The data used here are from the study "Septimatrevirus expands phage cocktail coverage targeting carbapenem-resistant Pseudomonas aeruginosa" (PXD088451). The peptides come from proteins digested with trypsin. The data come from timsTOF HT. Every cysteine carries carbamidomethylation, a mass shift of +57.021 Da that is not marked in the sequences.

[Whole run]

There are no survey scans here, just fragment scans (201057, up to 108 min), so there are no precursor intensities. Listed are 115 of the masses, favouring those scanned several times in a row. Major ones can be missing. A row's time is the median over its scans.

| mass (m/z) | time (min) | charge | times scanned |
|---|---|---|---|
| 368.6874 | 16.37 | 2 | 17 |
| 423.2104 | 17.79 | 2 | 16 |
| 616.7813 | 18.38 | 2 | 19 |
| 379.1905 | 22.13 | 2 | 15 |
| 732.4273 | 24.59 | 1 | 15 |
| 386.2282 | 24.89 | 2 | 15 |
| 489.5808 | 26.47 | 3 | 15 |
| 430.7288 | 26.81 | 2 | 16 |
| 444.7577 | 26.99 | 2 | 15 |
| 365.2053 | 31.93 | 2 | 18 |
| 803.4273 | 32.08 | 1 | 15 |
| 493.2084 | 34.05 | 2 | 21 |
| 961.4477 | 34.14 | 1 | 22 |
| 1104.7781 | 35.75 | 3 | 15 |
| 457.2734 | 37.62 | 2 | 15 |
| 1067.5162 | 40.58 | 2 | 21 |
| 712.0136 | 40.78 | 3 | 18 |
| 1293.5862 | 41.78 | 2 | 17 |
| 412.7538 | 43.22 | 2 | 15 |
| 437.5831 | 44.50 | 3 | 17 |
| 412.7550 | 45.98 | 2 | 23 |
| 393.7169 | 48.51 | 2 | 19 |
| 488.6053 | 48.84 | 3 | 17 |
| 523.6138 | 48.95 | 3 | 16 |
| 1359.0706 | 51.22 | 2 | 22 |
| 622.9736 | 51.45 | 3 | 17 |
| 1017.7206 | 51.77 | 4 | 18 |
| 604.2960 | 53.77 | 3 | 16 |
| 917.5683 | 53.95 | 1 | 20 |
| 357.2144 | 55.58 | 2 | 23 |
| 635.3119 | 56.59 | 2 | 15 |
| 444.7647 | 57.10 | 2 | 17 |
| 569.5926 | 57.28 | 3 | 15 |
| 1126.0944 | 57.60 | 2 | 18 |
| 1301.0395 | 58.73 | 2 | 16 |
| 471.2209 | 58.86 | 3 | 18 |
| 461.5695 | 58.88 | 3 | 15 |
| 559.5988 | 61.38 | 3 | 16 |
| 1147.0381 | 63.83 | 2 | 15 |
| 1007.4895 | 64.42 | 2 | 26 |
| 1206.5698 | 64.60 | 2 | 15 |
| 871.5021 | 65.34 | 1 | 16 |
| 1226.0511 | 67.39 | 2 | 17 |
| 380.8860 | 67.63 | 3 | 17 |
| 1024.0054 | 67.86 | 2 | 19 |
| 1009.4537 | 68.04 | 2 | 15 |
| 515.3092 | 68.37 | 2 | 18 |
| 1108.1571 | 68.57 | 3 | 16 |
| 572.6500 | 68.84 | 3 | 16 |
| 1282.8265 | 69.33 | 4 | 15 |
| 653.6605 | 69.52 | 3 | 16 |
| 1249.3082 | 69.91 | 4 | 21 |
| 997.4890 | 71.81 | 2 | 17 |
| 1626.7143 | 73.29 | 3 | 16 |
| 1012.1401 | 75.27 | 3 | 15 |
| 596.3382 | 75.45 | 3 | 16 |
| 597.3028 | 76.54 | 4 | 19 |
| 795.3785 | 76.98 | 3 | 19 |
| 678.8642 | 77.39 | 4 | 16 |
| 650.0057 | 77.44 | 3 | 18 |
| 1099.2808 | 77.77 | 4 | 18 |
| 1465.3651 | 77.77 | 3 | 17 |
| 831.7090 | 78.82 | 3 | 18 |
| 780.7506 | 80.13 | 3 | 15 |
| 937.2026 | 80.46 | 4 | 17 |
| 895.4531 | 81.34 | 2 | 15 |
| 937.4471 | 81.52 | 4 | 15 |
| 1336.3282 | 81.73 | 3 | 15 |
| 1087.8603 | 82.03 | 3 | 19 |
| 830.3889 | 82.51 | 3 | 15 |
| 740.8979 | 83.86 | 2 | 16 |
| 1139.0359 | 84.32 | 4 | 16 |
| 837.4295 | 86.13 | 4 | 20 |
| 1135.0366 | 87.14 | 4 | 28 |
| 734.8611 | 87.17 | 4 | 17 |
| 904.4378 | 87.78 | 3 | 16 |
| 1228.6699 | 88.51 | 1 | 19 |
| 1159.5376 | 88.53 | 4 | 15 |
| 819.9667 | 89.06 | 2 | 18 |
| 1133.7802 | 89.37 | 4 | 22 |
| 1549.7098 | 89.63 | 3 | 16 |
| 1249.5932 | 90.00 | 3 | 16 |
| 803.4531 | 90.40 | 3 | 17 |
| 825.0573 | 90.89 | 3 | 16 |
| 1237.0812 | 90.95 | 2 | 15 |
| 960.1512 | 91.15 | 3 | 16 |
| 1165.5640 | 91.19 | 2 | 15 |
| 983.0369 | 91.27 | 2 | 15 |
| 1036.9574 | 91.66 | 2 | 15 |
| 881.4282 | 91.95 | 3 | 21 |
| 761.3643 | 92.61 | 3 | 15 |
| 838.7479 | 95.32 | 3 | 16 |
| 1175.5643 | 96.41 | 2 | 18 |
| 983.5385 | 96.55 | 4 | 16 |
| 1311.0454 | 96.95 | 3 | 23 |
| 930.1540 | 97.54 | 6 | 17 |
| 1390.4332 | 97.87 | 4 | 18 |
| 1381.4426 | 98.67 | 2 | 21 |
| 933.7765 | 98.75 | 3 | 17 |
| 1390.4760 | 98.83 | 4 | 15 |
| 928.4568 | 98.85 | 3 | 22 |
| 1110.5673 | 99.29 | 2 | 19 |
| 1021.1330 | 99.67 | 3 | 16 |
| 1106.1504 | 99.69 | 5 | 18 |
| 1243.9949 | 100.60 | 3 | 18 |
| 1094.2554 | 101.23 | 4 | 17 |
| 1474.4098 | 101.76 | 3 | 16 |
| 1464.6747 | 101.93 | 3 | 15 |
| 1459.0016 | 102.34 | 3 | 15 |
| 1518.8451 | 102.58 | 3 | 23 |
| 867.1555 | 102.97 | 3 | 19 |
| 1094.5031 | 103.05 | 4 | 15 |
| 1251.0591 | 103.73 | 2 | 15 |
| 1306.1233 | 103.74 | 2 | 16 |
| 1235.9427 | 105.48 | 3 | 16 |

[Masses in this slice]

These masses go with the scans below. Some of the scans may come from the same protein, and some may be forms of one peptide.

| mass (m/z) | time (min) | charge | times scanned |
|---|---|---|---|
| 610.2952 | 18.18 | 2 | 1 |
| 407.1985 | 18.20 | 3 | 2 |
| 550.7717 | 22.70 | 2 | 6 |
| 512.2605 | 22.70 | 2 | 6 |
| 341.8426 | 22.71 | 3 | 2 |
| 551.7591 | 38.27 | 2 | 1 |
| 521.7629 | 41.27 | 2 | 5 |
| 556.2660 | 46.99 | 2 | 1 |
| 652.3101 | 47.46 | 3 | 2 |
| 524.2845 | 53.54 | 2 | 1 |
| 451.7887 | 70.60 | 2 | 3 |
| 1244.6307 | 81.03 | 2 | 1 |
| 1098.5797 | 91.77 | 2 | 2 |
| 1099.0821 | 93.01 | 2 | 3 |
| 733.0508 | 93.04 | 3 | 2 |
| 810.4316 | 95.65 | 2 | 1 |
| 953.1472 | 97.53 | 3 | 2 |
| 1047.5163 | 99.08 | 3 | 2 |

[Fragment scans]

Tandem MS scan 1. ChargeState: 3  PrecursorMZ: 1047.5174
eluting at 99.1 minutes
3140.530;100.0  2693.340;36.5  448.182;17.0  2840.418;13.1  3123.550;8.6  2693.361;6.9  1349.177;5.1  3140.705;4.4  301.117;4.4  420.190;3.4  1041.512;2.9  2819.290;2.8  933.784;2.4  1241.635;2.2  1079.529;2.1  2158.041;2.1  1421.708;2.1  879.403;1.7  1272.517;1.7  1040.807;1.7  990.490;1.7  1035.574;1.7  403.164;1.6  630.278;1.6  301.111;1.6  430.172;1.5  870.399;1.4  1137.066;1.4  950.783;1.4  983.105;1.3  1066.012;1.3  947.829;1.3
Candidate: DGGAFPDPILGLDWSYLKPDEPGPDELAR, 60%; or other, 40%
Annotation: 2693.340 is y24; 2840.418 is y25 +F; 301.117 is b4; 448.182 is b5 +F; 870.399 is b9; 2158.041 is b20; 1079.529 is b20 2+; 430.172 is b5-H2O; 420.190 is a5; 1041.512 is precursor-H2O 3+; 3140.530 is precursor

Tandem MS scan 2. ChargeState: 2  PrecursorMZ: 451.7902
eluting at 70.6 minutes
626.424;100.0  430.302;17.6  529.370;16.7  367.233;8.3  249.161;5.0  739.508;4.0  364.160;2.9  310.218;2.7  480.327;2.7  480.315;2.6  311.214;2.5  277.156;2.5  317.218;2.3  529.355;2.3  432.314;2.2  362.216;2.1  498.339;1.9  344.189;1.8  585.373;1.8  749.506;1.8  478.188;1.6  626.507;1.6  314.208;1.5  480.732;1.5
Candidate: YLPVLGLK, 99%
Annotation: 317.218 is y3 +GLK; 430.302 is y4 +L; 529.370 is y5 +V; 626.424 is y6 +P; 739.508 is y7 +L; 277.156 is b2 +YL; 249.161 is a2; 367.233 is int(PVLG); 480.315 is int(PVLGL)

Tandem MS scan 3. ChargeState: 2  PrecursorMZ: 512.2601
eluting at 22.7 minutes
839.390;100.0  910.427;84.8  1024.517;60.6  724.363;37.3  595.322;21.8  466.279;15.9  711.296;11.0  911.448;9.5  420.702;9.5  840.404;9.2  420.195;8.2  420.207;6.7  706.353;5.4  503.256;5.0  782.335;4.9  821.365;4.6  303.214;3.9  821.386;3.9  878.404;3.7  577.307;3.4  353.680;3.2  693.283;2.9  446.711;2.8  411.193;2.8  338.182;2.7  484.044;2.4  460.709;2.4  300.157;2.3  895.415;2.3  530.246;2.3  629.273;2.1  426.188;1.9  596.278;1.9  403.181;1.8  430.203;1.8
Candidate: LADEEYRK, 99%
Annotation: 303.214 is y2 +RK; 466.279 is y3 +Y; 595.322 is y4 +E; 724.363 is y5 +E; 839.390 is y6 +D; 420.195 is y6 2+; 910.427 is y7 +A; 300.157 is b3 +LAD; 577.307 is y4-H2O; 706.353 is y5-H2O; 353.680 is y5-H2O 2+; 821.386 is y6-H2O; 446.711 is y7-H2O 2+; 411.193 is b4-H2O; 430.203 is b7-H2O 2+; 503.256 is precursor-H2O 2+

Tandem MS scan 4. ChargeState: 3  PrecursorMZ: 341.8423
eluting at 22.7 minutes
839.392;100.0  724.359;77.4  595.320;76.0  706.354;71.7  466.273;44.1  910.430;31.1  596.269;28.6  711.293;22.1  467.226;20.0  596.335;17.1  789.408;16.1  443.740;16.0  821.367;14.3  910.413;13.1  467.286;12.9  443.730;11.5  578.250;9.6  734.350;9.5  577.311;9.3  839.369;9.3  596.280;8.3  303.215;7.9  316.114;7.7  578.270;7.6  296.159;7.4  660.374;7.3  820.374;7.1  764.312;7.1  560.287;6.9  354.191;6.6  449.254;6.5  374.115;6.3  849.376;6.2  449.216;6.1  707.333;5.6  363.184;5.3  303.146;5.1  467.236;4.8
The same neutral mass as scan 3, at another charge and at about the same time. The peaks in common include scan 3's y2, y3, y4, y5, y6 and y7.
Candidate: LADEEYRK, 99%
Annotation: 303.215 is y2 +RK; 466.273 is y3 +Y; 595.320 is y4 +E; 724.359 is y5 +E; 839.392 is y6 +D; 910.430 is y7 +A; 449.254 is y3-NH3; 577.311 is y4-H2O; 706.354 is y5-H2O; 707.333 is y5-NH3; 316.114 is int(ADE); 449.216 is int(EYR)

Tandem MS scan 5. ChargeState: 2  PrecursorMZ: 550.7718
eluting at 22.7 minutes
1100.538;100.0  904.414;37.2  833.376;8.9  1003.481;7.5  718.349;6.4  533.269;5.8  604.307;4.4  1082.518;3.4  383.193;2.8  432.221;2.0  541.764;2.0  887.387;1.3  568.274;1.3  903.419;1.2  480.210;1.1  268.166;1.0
Candidate: no reliable match

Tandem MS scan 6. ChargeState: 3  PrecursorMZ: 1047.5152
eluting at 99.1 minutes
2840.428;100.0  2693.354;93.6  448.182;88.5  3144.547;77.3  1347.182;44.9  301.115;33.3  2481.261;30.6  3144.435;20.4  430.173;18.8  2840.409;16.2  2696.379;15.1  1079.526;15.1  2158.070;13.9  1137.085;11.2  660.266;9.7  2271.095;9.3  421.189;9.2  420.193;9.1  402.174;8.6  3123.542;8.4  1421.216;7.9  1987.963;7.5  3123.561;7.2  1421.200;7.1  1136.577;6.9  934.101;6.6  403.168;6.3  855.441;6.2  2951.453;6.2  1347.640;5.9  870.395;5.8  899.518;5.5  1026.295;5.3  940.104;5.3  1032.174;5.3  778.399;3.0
Candidate: DGGAFPDPILGLDWSYLKPDEPGPDELAR, 60%; or other, 40%
Annotation: 1987.963 is y17; 2271.095 is y20 +LGL; 2481.261 is y22 +PI; 2693.354 is y24 +PD; 1347.182 is y24 2+; 2840.409 is y25 +F; 301.115 is b4; 448.182 is b5 +F; 660.266 is b7 +PD; 870.395 is b9 +PI; 2158.070 is b20; 1079.526 is b20 2+; 2951.453 is y27-NH3; 430.173 is b5-H2O

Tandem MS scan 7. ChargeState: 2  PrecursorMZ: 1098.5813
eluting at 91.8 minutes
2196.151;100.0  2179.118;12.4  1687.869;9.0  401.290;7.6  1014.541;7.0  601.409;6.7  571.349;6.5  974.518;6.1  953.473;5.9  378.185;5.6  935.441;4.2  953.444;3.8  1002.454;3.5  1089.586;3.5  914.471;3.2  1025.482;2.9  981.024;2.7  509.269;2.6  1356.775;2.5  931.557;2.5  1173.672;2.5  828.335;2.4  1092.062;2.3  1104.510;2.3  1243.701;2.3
Candidate: FTFICNGLAQNTEVTVLLR, 90%
Source protein: Uncharacterized protein (A0AB39AIB4, Pseudomonas phage Baskent_P2_ICU)
Annotation: 401.290 is y3 +LLR; 601.409 is y5 +TV; 1243.701 is y11; 1356.775 is y12 +L; 1687.869 is y15 +CNG; 974.518 is y17 2+ +FI; 509.269 is b4; 953.444 is b8; 378.185 is b3-H2O; 935.441 is b8-H2O; 1089.586 is precursor-H2O 2+; 2196.151 is precursor

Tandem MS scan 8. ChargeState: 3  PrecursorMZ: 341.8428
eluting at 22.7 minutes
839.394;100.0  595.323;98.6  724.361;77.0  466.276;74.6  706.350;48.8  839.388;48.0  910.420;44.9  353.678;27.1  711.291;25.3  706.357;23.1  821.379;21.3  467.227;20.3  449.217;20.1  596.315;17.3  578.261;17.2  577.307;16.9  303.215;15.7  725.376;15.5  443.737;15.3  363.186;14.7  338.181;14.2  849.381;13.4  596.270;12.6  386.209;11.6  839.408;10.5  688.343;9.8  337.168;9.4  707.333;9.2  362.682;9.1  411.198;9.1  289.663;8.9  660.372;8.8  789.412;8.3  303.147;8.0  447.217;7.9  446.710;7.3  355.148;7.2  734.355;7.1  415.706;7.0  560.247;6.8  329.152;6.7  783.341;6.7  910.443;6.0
Same neutral mass as scan 3, in a different charge state and at about the same time. The peaks in common include that scan's y2, y3, y4, y5, y6 and y7.
Candidate: LADEEYRK, 99%
Annotation: 303.215 is y2 +RK; 466.276 is y3 +Y; 595.323 is y4 +E; 724.361 is y5 +E; 362.682 is y5 2+; 839.388 is y6 +D; 910.420 is y7 +A; 577.307 is y4-H2O; 706.350 is y5-H2O; 707.333 is y5-NH3; 353.678 is y5-H2O 2+; 821.379 is y6-H2O; 411.198 is y6-H2O 2+; 446.710 is y7-H2O 2+; 449.217 is int(EYR)

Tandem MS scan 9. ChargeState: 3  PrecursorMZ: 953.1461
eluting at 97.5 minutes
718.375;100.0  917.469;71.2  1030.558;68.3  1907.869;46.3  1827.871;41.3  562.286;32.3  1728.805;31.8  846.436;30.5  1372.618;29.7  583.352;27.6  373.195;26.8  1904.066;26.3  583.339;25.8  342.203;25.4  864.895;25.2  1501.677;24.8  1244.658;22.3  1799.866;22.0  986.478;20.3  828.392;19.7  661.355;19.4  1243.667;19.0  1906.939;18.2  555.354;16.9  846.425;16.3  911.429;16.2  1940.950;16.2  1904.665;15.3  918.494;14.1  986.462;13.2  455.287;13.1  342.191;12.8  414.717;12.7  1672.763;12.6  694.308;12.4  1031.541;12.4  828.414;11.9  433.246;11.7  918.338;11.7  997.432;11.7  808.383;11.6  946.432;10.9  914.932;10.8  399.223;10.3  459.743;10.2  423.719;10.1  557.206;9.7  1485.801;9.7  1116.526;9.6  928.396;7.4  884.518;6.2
Candidate: LDLLGACGWEQEELGGVLAQGVESAAGK, 99%
Annotation: 433.246 is y5; 562.286 is y6 +E; 661.355 is y7 +V; 718.375 is y8 +G; 846.436 is y9 +Q; 423.719 is y9 2+; 917.469 is y10 +A; 1030.558 is y11 +L; 1243.667 is y14 +GGV; 1485.801 is y16 +EL; 342.203 is b3 +LDL; 455.287 is b4 +L; 583.339 is b6 +GA; 986.478 is b9 +CGW; 1372.618 is b12 +EQE; 1501.677 is b13 +E; 1728.805 is b16 +LGG; 1827.871 is b17 +V; 1940.950 is b18 +L; 828.414 is y9-H2O; 414.717 is y9-H2O 2+; 555.354 is a6; 1799.866 is a17; 399.223 is int(DLLG)

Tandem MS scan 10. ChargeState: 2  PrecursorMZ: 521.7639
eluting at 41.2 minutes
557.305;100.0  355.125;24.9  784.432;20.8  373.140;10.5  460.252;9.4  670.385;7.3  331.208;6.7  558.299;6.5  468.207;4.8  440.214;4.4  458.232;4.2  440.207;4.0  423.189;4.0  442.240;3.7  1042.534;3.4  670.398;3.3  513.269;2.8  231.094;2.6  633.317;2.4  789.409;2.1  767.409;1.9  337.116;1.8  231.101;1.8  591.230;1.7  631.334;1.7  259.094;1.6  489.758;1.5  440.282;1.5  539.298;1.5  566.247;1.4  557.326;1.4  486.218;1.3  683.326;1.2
Candidate: EENLPEVGR, 99%
Annotation: 331.208 is y3 +VGR; 460.252 is y4 +E; 557.305 is y5 +P; 670.385 is y6 +L; 784.432 is y7 +N; 259.094 is b2 +EE; 373.140 is b3 +N; 486.218 is b4 +L; 442.240 is y4-H2O; 539.298 is y5-H2O; 767.409 is y7-NH3; 355.125 is b3-H2O; 468.207 is b4-H2O; 566.247 is b5-NH3; 231.101 is a2

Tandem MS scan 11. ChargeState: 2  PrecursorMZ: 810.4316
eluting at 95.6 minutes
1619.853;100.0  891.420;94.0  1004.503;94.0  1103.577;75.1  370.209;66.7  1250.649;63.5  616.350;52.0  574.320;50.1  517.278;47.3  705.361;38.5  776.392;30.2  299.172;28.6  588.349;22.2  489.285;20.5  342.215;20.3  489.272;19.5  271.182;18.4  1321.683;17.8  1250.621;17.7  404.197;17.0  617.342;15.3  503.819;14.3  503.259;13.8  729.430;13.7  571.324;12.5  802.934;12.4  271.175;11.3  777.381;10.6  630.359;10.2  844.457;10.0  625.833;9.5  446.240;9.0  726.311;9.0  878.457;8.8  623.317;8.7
Candidate: AGGIAFVLDAMGEQLK, 99%
Annotation: 574.320 is y5; 705.361 is y6 +M; 776.392 is y7 +A; 891.420 is y8 +D; 1004.503 is y9 +L; 1250.649 is y11 +FV; 625.833 is y11 2+; 1321.683 is y12 +A; 299.172 is b4; 370.209 is b5 +A; 517.278 is b6 +F; 616.350 is b7 +V; 729.430 is b8 +L; 844.457 is b9 +D; 271.175 is a4; 342.215 is a5; 489.285 is a6; 588.349 is a7; 1619.853 is precursor

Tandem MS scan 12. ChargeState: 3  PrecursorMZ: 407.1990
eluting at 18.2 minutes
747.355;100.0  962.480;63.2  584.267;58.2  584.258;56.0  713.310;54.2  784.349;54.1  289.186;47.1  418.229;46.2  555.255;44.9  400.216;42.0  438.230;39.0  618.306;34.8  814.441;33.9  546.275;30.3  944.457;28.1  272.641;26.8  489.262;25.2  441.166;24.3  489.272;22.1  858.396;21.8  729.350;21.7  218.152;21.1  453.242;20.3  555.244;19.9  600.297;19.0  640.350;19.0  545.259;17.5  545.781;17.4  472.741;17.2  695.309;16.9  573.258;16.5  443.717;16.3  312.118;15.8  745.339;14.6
Candidate: EGASKEEAEAAK, 99%
Annotation: 218.152 is y2 +AK; 289.186 is y3 +A; 418.229 is y4 +E; 489.262 is y5 +A; 618.306 is y6 +E; 747.355 is y7 +E; 438.230 is y8 2+ +K; 962.480 is y9 +S; 545.781 is y11 2+ +GA; 400.216 is y4-H2O; 600.297 is y6-H2O; 729.350 is y7-H2O; 944.457 is y9-H2O; 472.741 is y9-H2O 2+; 584.267 is b6-H2O; 713.310 is b7-H2O; 784.349 is b8-H2O

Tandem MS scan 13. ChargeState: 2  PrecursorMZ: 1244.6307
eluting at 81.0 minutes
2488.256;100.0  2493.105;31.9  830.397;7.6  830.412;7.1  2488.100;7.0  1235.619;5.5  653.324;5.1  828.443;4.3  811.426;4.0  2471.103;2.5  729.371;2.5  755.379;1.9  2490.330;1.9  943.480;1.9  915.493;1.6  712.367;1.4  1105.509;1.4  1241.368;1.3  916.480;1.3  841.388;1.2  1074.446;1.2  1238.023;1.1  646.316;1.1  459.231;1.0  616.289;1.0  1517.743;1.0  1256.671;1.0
Candidate: TENLGTLVSGPYIEALPSSTPGER, 90%
Annotation: 646.316 is y6; 830.397 is y8 +PS; 943.480 is y9 +L; 1256.671 is y12 +IEA; 616.289 is b6; 729.371 is b7 +L; 828.443 is b8 +V; 915.493 is b9 +S; 811.426 is b8-NH3; 1235.619 is precursor-H2O 2+; 2488.256 is precursor

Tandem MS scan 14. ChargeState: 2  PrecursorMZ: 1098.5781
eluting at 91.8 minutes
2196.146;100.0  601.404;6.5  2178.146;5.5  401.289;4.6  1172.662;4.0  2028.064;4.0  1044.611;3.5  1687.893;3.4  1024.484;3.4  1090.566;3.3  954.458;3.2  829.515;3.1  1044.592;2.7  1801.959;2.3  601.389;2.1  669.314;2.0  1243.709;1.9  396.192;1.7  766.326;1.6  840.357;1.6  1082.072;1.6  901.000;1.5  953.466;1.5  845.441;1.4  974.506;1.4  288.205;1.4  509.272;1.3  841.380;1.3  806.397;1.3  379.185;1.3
Same precursor as scan 7 and at about the same time. Shared peaks include that scan's b4, b8, y3, y5, y11, y15 and y17 2+.
Candidate: FTFICNGLAQNTEVTVLLR, 99%
Source protein: Uncharacterized protein (A0AB39AIB4, Pseudomonas phage Baskent_P2_ICU)
Annotation: 288.205 is y2 +LR; 401.289 is y3 +L; 601.404 is y5 +TV; 829.515 is y7 +EV; 1044.611 is y9 +NT; 1172.662 is y10 +Q; 1243.709 is y11 +A; 1687.893 is y15; 901.000 is y16 2+ +I; 974.506 is y17 2+ +F; 396.192 is b3 +FTF; 509.272 is b4 +I; 669.314 is b5 +C; 840.357 is b7 +NG; 953.466 is b8 +L; 1024.484 is b9 +A; 766.326 is b6-NH3; 2196.146 is precursor

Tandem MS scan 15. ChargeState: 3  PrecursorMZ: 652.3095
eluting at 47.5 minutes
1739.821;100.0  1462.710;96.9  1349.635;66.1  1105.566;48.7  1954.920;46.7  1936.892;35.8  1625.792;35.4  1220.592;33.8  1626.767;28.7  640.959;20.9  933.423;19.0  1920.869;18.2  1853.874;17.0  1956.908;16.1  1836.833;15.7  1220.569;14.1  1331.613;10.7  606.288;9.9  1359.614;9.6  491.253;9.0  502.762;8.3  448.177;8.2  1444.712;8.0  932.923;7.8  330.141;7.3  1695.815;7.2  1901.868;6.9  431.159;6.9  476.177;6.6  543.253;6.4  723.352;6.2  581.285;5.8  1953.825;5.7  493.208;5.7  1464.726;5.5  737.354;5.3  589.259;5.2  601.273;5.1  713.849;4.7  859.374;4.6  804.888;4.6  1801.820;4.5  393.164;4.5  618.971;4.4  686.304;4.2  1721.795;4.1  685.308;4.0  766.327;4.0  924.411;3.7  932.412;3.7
Candidate: TNNYLEDTRLEDQSTR, 50%; or TNNYIEDTRLEDQSTR, 50%
These differ only by I and L, which have the same mass.
Annotation, taking the likeliest candidate: 491.253 is y4; 502.762 is y8 2+; 1105.566 is y9 +T; 1462.710 is y12 +LED; 1625.792 is y13 +Y; 1739.821 is y14 +N; 1853.874 is y15 +N; 330.141 is b3 +TNN; 493.208 is b4 +Y; 606.288 is b5 +L; 1220.592 is b10; 1349.635 is b11 +E; 1444.712 is y12-H2O; 723.352 is y12-NH3 2+; 804.888 is y13-NH3 2+; 1721.795 is y14-H2O; 1836.833 is y15-NH3; 476.177 is b4-NH3; 589.259 is b5-NH3; 1331.613 is b11-H2O; 1954.920 is precursor

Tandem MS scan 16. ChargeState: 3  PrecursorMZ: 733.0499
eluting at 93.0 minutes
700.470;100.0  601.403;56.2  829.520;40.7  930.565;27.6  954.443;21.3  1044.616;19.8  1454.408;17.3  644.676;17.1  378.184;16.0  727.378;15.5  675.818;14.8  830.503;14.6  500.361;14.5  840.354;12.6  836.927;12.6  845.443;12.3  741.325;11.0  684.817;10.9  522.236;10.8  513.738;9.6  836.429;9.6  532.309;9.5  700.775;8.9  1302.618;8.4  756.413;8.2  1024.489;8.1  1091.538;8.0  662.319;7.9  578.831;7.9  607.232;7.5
Compared with scan 14, the neutral mass is about 0.99 Da heavier. Recurring here: scan 14's y5, y7 and y9. Moved by the same mass: that scan's b8 to 954.443.
Candidate: FTFICN[Deamidated]GLAQNTEVTVLLR, 90%
Source protein: Uncharacterized protein (A0AB39AIB4, Pseudomonas phage Baskent_P2_ICU)
Annotation: 500.361 is y4; 601.403 is y5 +T; 700.470 is y6 +V; 829.520 is y7 +E; 930.565 is y8 +T; 1044.616 is y9 +N; 954.443 is b8; 756.413 is y14-NH3 2+; 836.429 is y15-NH3 2+; 378.184 is b3-H2O; 727.378 is precursor-NH3 3+; 836.927 is y15-NH3 2+ isotope

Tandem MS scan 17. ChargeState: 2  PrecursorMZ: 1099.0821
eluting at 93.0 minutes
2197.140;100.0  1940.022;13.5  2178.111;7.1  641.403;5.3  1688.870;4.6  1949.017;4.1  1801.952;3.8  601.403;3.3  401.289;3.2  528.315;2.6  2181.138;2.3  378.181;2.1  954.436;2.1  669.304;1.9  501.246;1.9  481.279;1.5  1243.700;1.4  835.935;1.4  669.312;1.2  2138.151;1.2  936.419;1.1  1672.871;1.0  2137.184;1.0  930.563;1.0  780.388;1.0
The same neutral mass as scan 16, in a different charge state and at about the same time. Recurring here: scan 16's b8, y5 and y8.
Candidate: FTFICN[Deamidated]GLAQNTEVTVLLR, 85%; or other, 15%
Source protein: Uncharacterized protein (A0AB39AIB4, Pseudomonas phage Baskent_P2_ICU)
Annotation: 401.289 is y3 +LLR; 601.403 is y5 +TV; 930.563 is y8 +TEV; 1243.700 is y11 +AQN; 1688.870 is y15; 1801.952 is y16 +I; 1949.017 is y17 +F; 669.304 is b5; 954.436 is b8 +N[Deamidated]GL; 835.935 is y15-H2O 2+; 378.181 is b3-H2O; 936.419 is b8-H2O; 2197.140 is precursor

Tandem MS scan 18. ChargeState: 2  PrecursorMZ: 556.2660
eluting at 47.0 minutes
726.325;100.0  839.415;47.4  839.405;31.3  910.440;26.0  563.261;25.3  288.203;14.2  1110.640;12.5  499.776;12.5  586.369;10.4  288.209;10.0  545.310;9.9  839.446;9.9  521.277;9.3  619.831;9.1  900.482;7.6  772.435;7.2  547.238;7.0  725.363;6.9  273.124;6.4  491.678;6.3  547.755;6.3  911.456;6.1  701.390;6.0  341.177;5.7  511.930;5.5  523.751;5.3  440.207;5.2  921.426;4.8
Candidate: SNALYCDIR, 99%
Annotation: 288.203 is y2 +IR; 563.261 is y4 +CD; 726.325 is y5 +Y; 839.405 is y6 +L; 910.440 is y7 +A; 273.124 is b3 +SNA; 547.755 is precursor-NH3 2+

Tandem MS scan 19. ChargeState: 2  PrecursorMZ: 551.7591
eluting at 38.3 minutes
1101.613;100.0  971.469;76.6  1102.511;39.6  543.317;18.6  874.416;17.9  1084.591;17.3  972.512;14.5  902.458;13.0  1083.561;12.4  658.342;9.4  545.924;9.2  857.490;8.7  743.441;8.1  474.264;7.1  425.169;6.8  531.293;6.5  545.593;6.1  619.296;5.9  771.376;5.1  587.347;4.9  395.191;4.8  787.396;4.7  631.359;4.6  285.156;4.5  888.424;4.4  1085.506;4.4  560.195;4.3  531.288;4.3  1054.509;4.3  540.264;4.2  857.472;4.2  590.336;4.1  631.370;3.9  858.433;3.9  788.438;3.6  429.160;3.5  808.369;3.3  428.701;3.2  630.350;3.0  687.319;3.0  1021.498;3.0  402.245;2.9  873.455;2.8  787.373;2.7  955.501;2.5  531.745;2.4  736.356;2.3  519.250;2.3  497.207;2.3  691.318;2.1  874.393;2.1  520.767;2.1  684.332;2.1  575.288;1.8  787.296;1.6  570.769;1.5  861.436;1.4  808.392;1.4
Candidate: MPSEDPELGK, 98%
Annotation: 543.317 is y5; 658.342 is y6 +D; 787.373 is y7 +E; 874.416 is y8 +S; 971.469 is y9 +P; 560.195 is b5; 428.701 is y8-H2O 2+; 1102.511 is precursor; 429.160 is int(PSED)

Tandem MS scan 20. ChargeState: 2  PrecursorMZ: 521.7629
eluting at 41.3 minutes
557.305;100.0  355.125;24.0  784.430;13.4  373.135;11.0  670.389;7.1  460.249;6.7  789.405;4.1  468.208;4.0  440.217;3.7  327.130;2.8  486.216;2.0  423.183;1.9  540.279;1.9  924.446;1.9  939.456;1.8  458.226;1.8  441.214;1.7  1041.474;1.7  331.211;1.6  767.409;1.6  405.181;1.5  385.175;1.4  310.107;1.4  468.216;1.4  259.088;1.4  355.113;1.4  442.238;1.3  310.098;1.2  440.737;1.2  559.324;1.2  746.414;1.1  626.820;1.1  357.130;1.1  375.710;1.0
Same precursor as scan 10 and at about the same time. Recurring here: scan 10's b2, b3, b4, y3, y4, y5, y6 and y7.
Candidate: EENLPEVGR, 99%
Annotation: 331.211 is y3 +VGR; 460.249 is y4 +E; 557.305 is y5 +P; 670.389 is y6 +L; 784.430 is y7 +N; 259.088 is b2 +EE; 373.135 is b3 +N; 486.216 is b4 +L; 442.238 is y4-H2O; 540.279 is y5-NH3; 767.409 is y7-NH3; 355.125 is b3-H2O; 468.208 is b4-H2O; 458.226 is a4

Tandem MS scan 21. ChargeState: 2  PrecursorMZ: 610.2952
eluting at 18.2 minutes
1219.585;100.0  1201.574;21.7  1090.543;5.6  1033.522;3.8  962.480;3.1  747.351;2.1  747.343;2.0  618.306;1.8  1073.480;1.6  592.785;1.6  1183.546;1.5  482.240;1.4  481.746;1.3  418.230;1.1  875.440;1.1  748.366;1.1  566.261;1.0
Same neutral mass as scan 12, at another charge and at about the same time. Shared peaks include scan 12's y4, y6, y7 and y9.
Candidate: EGASKEEAEAAK, 90%
Annotation: 418.230 is y4; 618.306 is y6 +EA; 747.351 is y7 +E; 875.440 is y8 +K; 962.480 is y9 +S; 481.746 is y9 2+; 1033.522 is y10 +A; 1090.543 is y11 +G; 1073.480 is b11; 1219.585 is precursor

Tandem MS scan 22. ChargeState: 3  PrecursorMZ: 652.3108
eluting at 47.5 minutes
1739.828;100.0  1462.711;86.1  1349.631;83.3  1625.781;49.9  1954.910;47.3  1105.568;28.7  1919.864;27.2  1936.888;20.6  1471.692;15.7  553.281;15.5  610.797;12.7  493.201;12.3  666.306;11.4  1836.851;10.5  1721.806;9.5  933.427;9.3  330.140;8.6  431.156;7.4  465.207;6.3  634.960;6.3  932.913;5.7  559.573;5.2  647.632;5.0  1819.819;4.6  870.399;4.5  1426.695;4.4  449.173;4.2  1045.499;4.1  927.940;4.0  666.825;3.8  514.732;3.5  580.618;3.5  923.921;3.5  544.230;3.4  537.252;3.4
Candidate: TNNYLEDTRLEDQSTR, 45%; or TNNYIEDTRLEDQSTR, 45%
These differ only by I and L, which have the same mass.
Annotation, taking the likeliest candidate: 1105.568 is y9; 553.281 is y9 2+; 1462.711 is y12 +LED; 1625.781 is y13 +Y; 1739.828 is y14 +N; 870.399 is y14 2+; 330.140 is b3 +TNN; 493.201 is b4 +Y; 610.797 is b10 2+; 1349.631 is b11 +E; 1721.806 is y14-H2O; 1836.851 is y15-NH3; 666.306 is b11-H2O 2+; 465.207 is a4; 1954.910 is precursor

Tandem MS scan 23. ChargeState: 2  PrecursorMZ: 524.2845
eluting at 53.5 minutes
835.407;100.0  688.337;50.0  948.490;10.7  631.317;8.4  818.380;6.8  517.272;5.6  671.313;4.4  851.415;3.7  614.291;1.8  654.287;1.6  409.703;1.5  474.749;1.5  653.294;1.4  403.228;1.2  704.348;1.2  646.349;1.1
Candidate: VLFGNNLDR, 99%
Annotation: 403.228 is y3 +LDR; 517.272 is y4 +N; 631.317 is y5 +N; 688.337 is y6 +G; 835.407 is y7 +F; 948.490 is y8 +L; 474.749 is y8 2+; 614.291 is y5-NH3; 671.313 is y6-NH3; 818.380 is y7-NH3

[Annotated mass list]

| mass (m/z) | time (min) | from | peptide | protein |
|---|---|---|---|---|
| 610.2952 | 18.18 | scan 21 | EGASKEEAEAAK | - |
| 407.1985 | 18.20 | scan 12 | EGASKEEAEAAK | - |
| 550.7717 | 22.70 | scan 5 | no label | - |
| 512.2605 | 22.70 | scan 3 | LADEEYRK | - |
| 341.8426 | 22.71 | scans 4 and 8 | LADEEYRK | - |
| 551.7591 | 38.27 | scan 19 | MPSEDPELGK | - |
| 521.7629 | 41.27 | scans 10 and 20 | EENLPEVGR | - |
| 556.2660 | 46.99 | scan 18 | SNALYCDIR | - |
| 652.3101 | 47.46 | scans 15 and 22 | TNNYLEDTRLEDQSTR (I or L uncertain) | - |
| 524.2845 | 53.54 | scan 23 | VLFGNNLDR | - |
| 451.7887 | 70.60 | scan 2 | YLPVLGLK | - |
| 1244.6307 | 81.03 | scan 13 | TENLGTLVSGPYIEALPSSTPGER | - |
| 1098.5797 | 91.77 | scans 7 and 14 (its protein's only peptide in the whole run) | FTFICNGLAQNTEVTVLLR | Uncharacterized protein (A0AB39AIB4) (rests on one peptide) |
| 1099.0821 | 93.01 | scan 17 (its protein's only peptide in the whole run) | FTFICN[Deamidated]GLAQNTEVTVLLR | Uncharacterized protein (A0AB39AIB4) (rests on one peptide) |
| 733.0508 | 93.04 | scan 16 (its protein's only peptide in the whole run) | FTFICN[Deamidated]GLAQNTEVTVLLR | Uncharacterized protein (A0AB39AIB4) (rests on one peptide) |
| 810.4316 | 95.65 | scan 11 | AGGIAFVLDAMGEQLK | - |
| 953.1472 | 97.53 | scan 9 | LDLLGACGWEQEELGGVLAQGVESAAGK | - |
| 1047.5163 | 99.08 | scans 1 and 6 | DGGAFPDPILGLDWSYLKPDEPGPDELAR (uncertain) | - |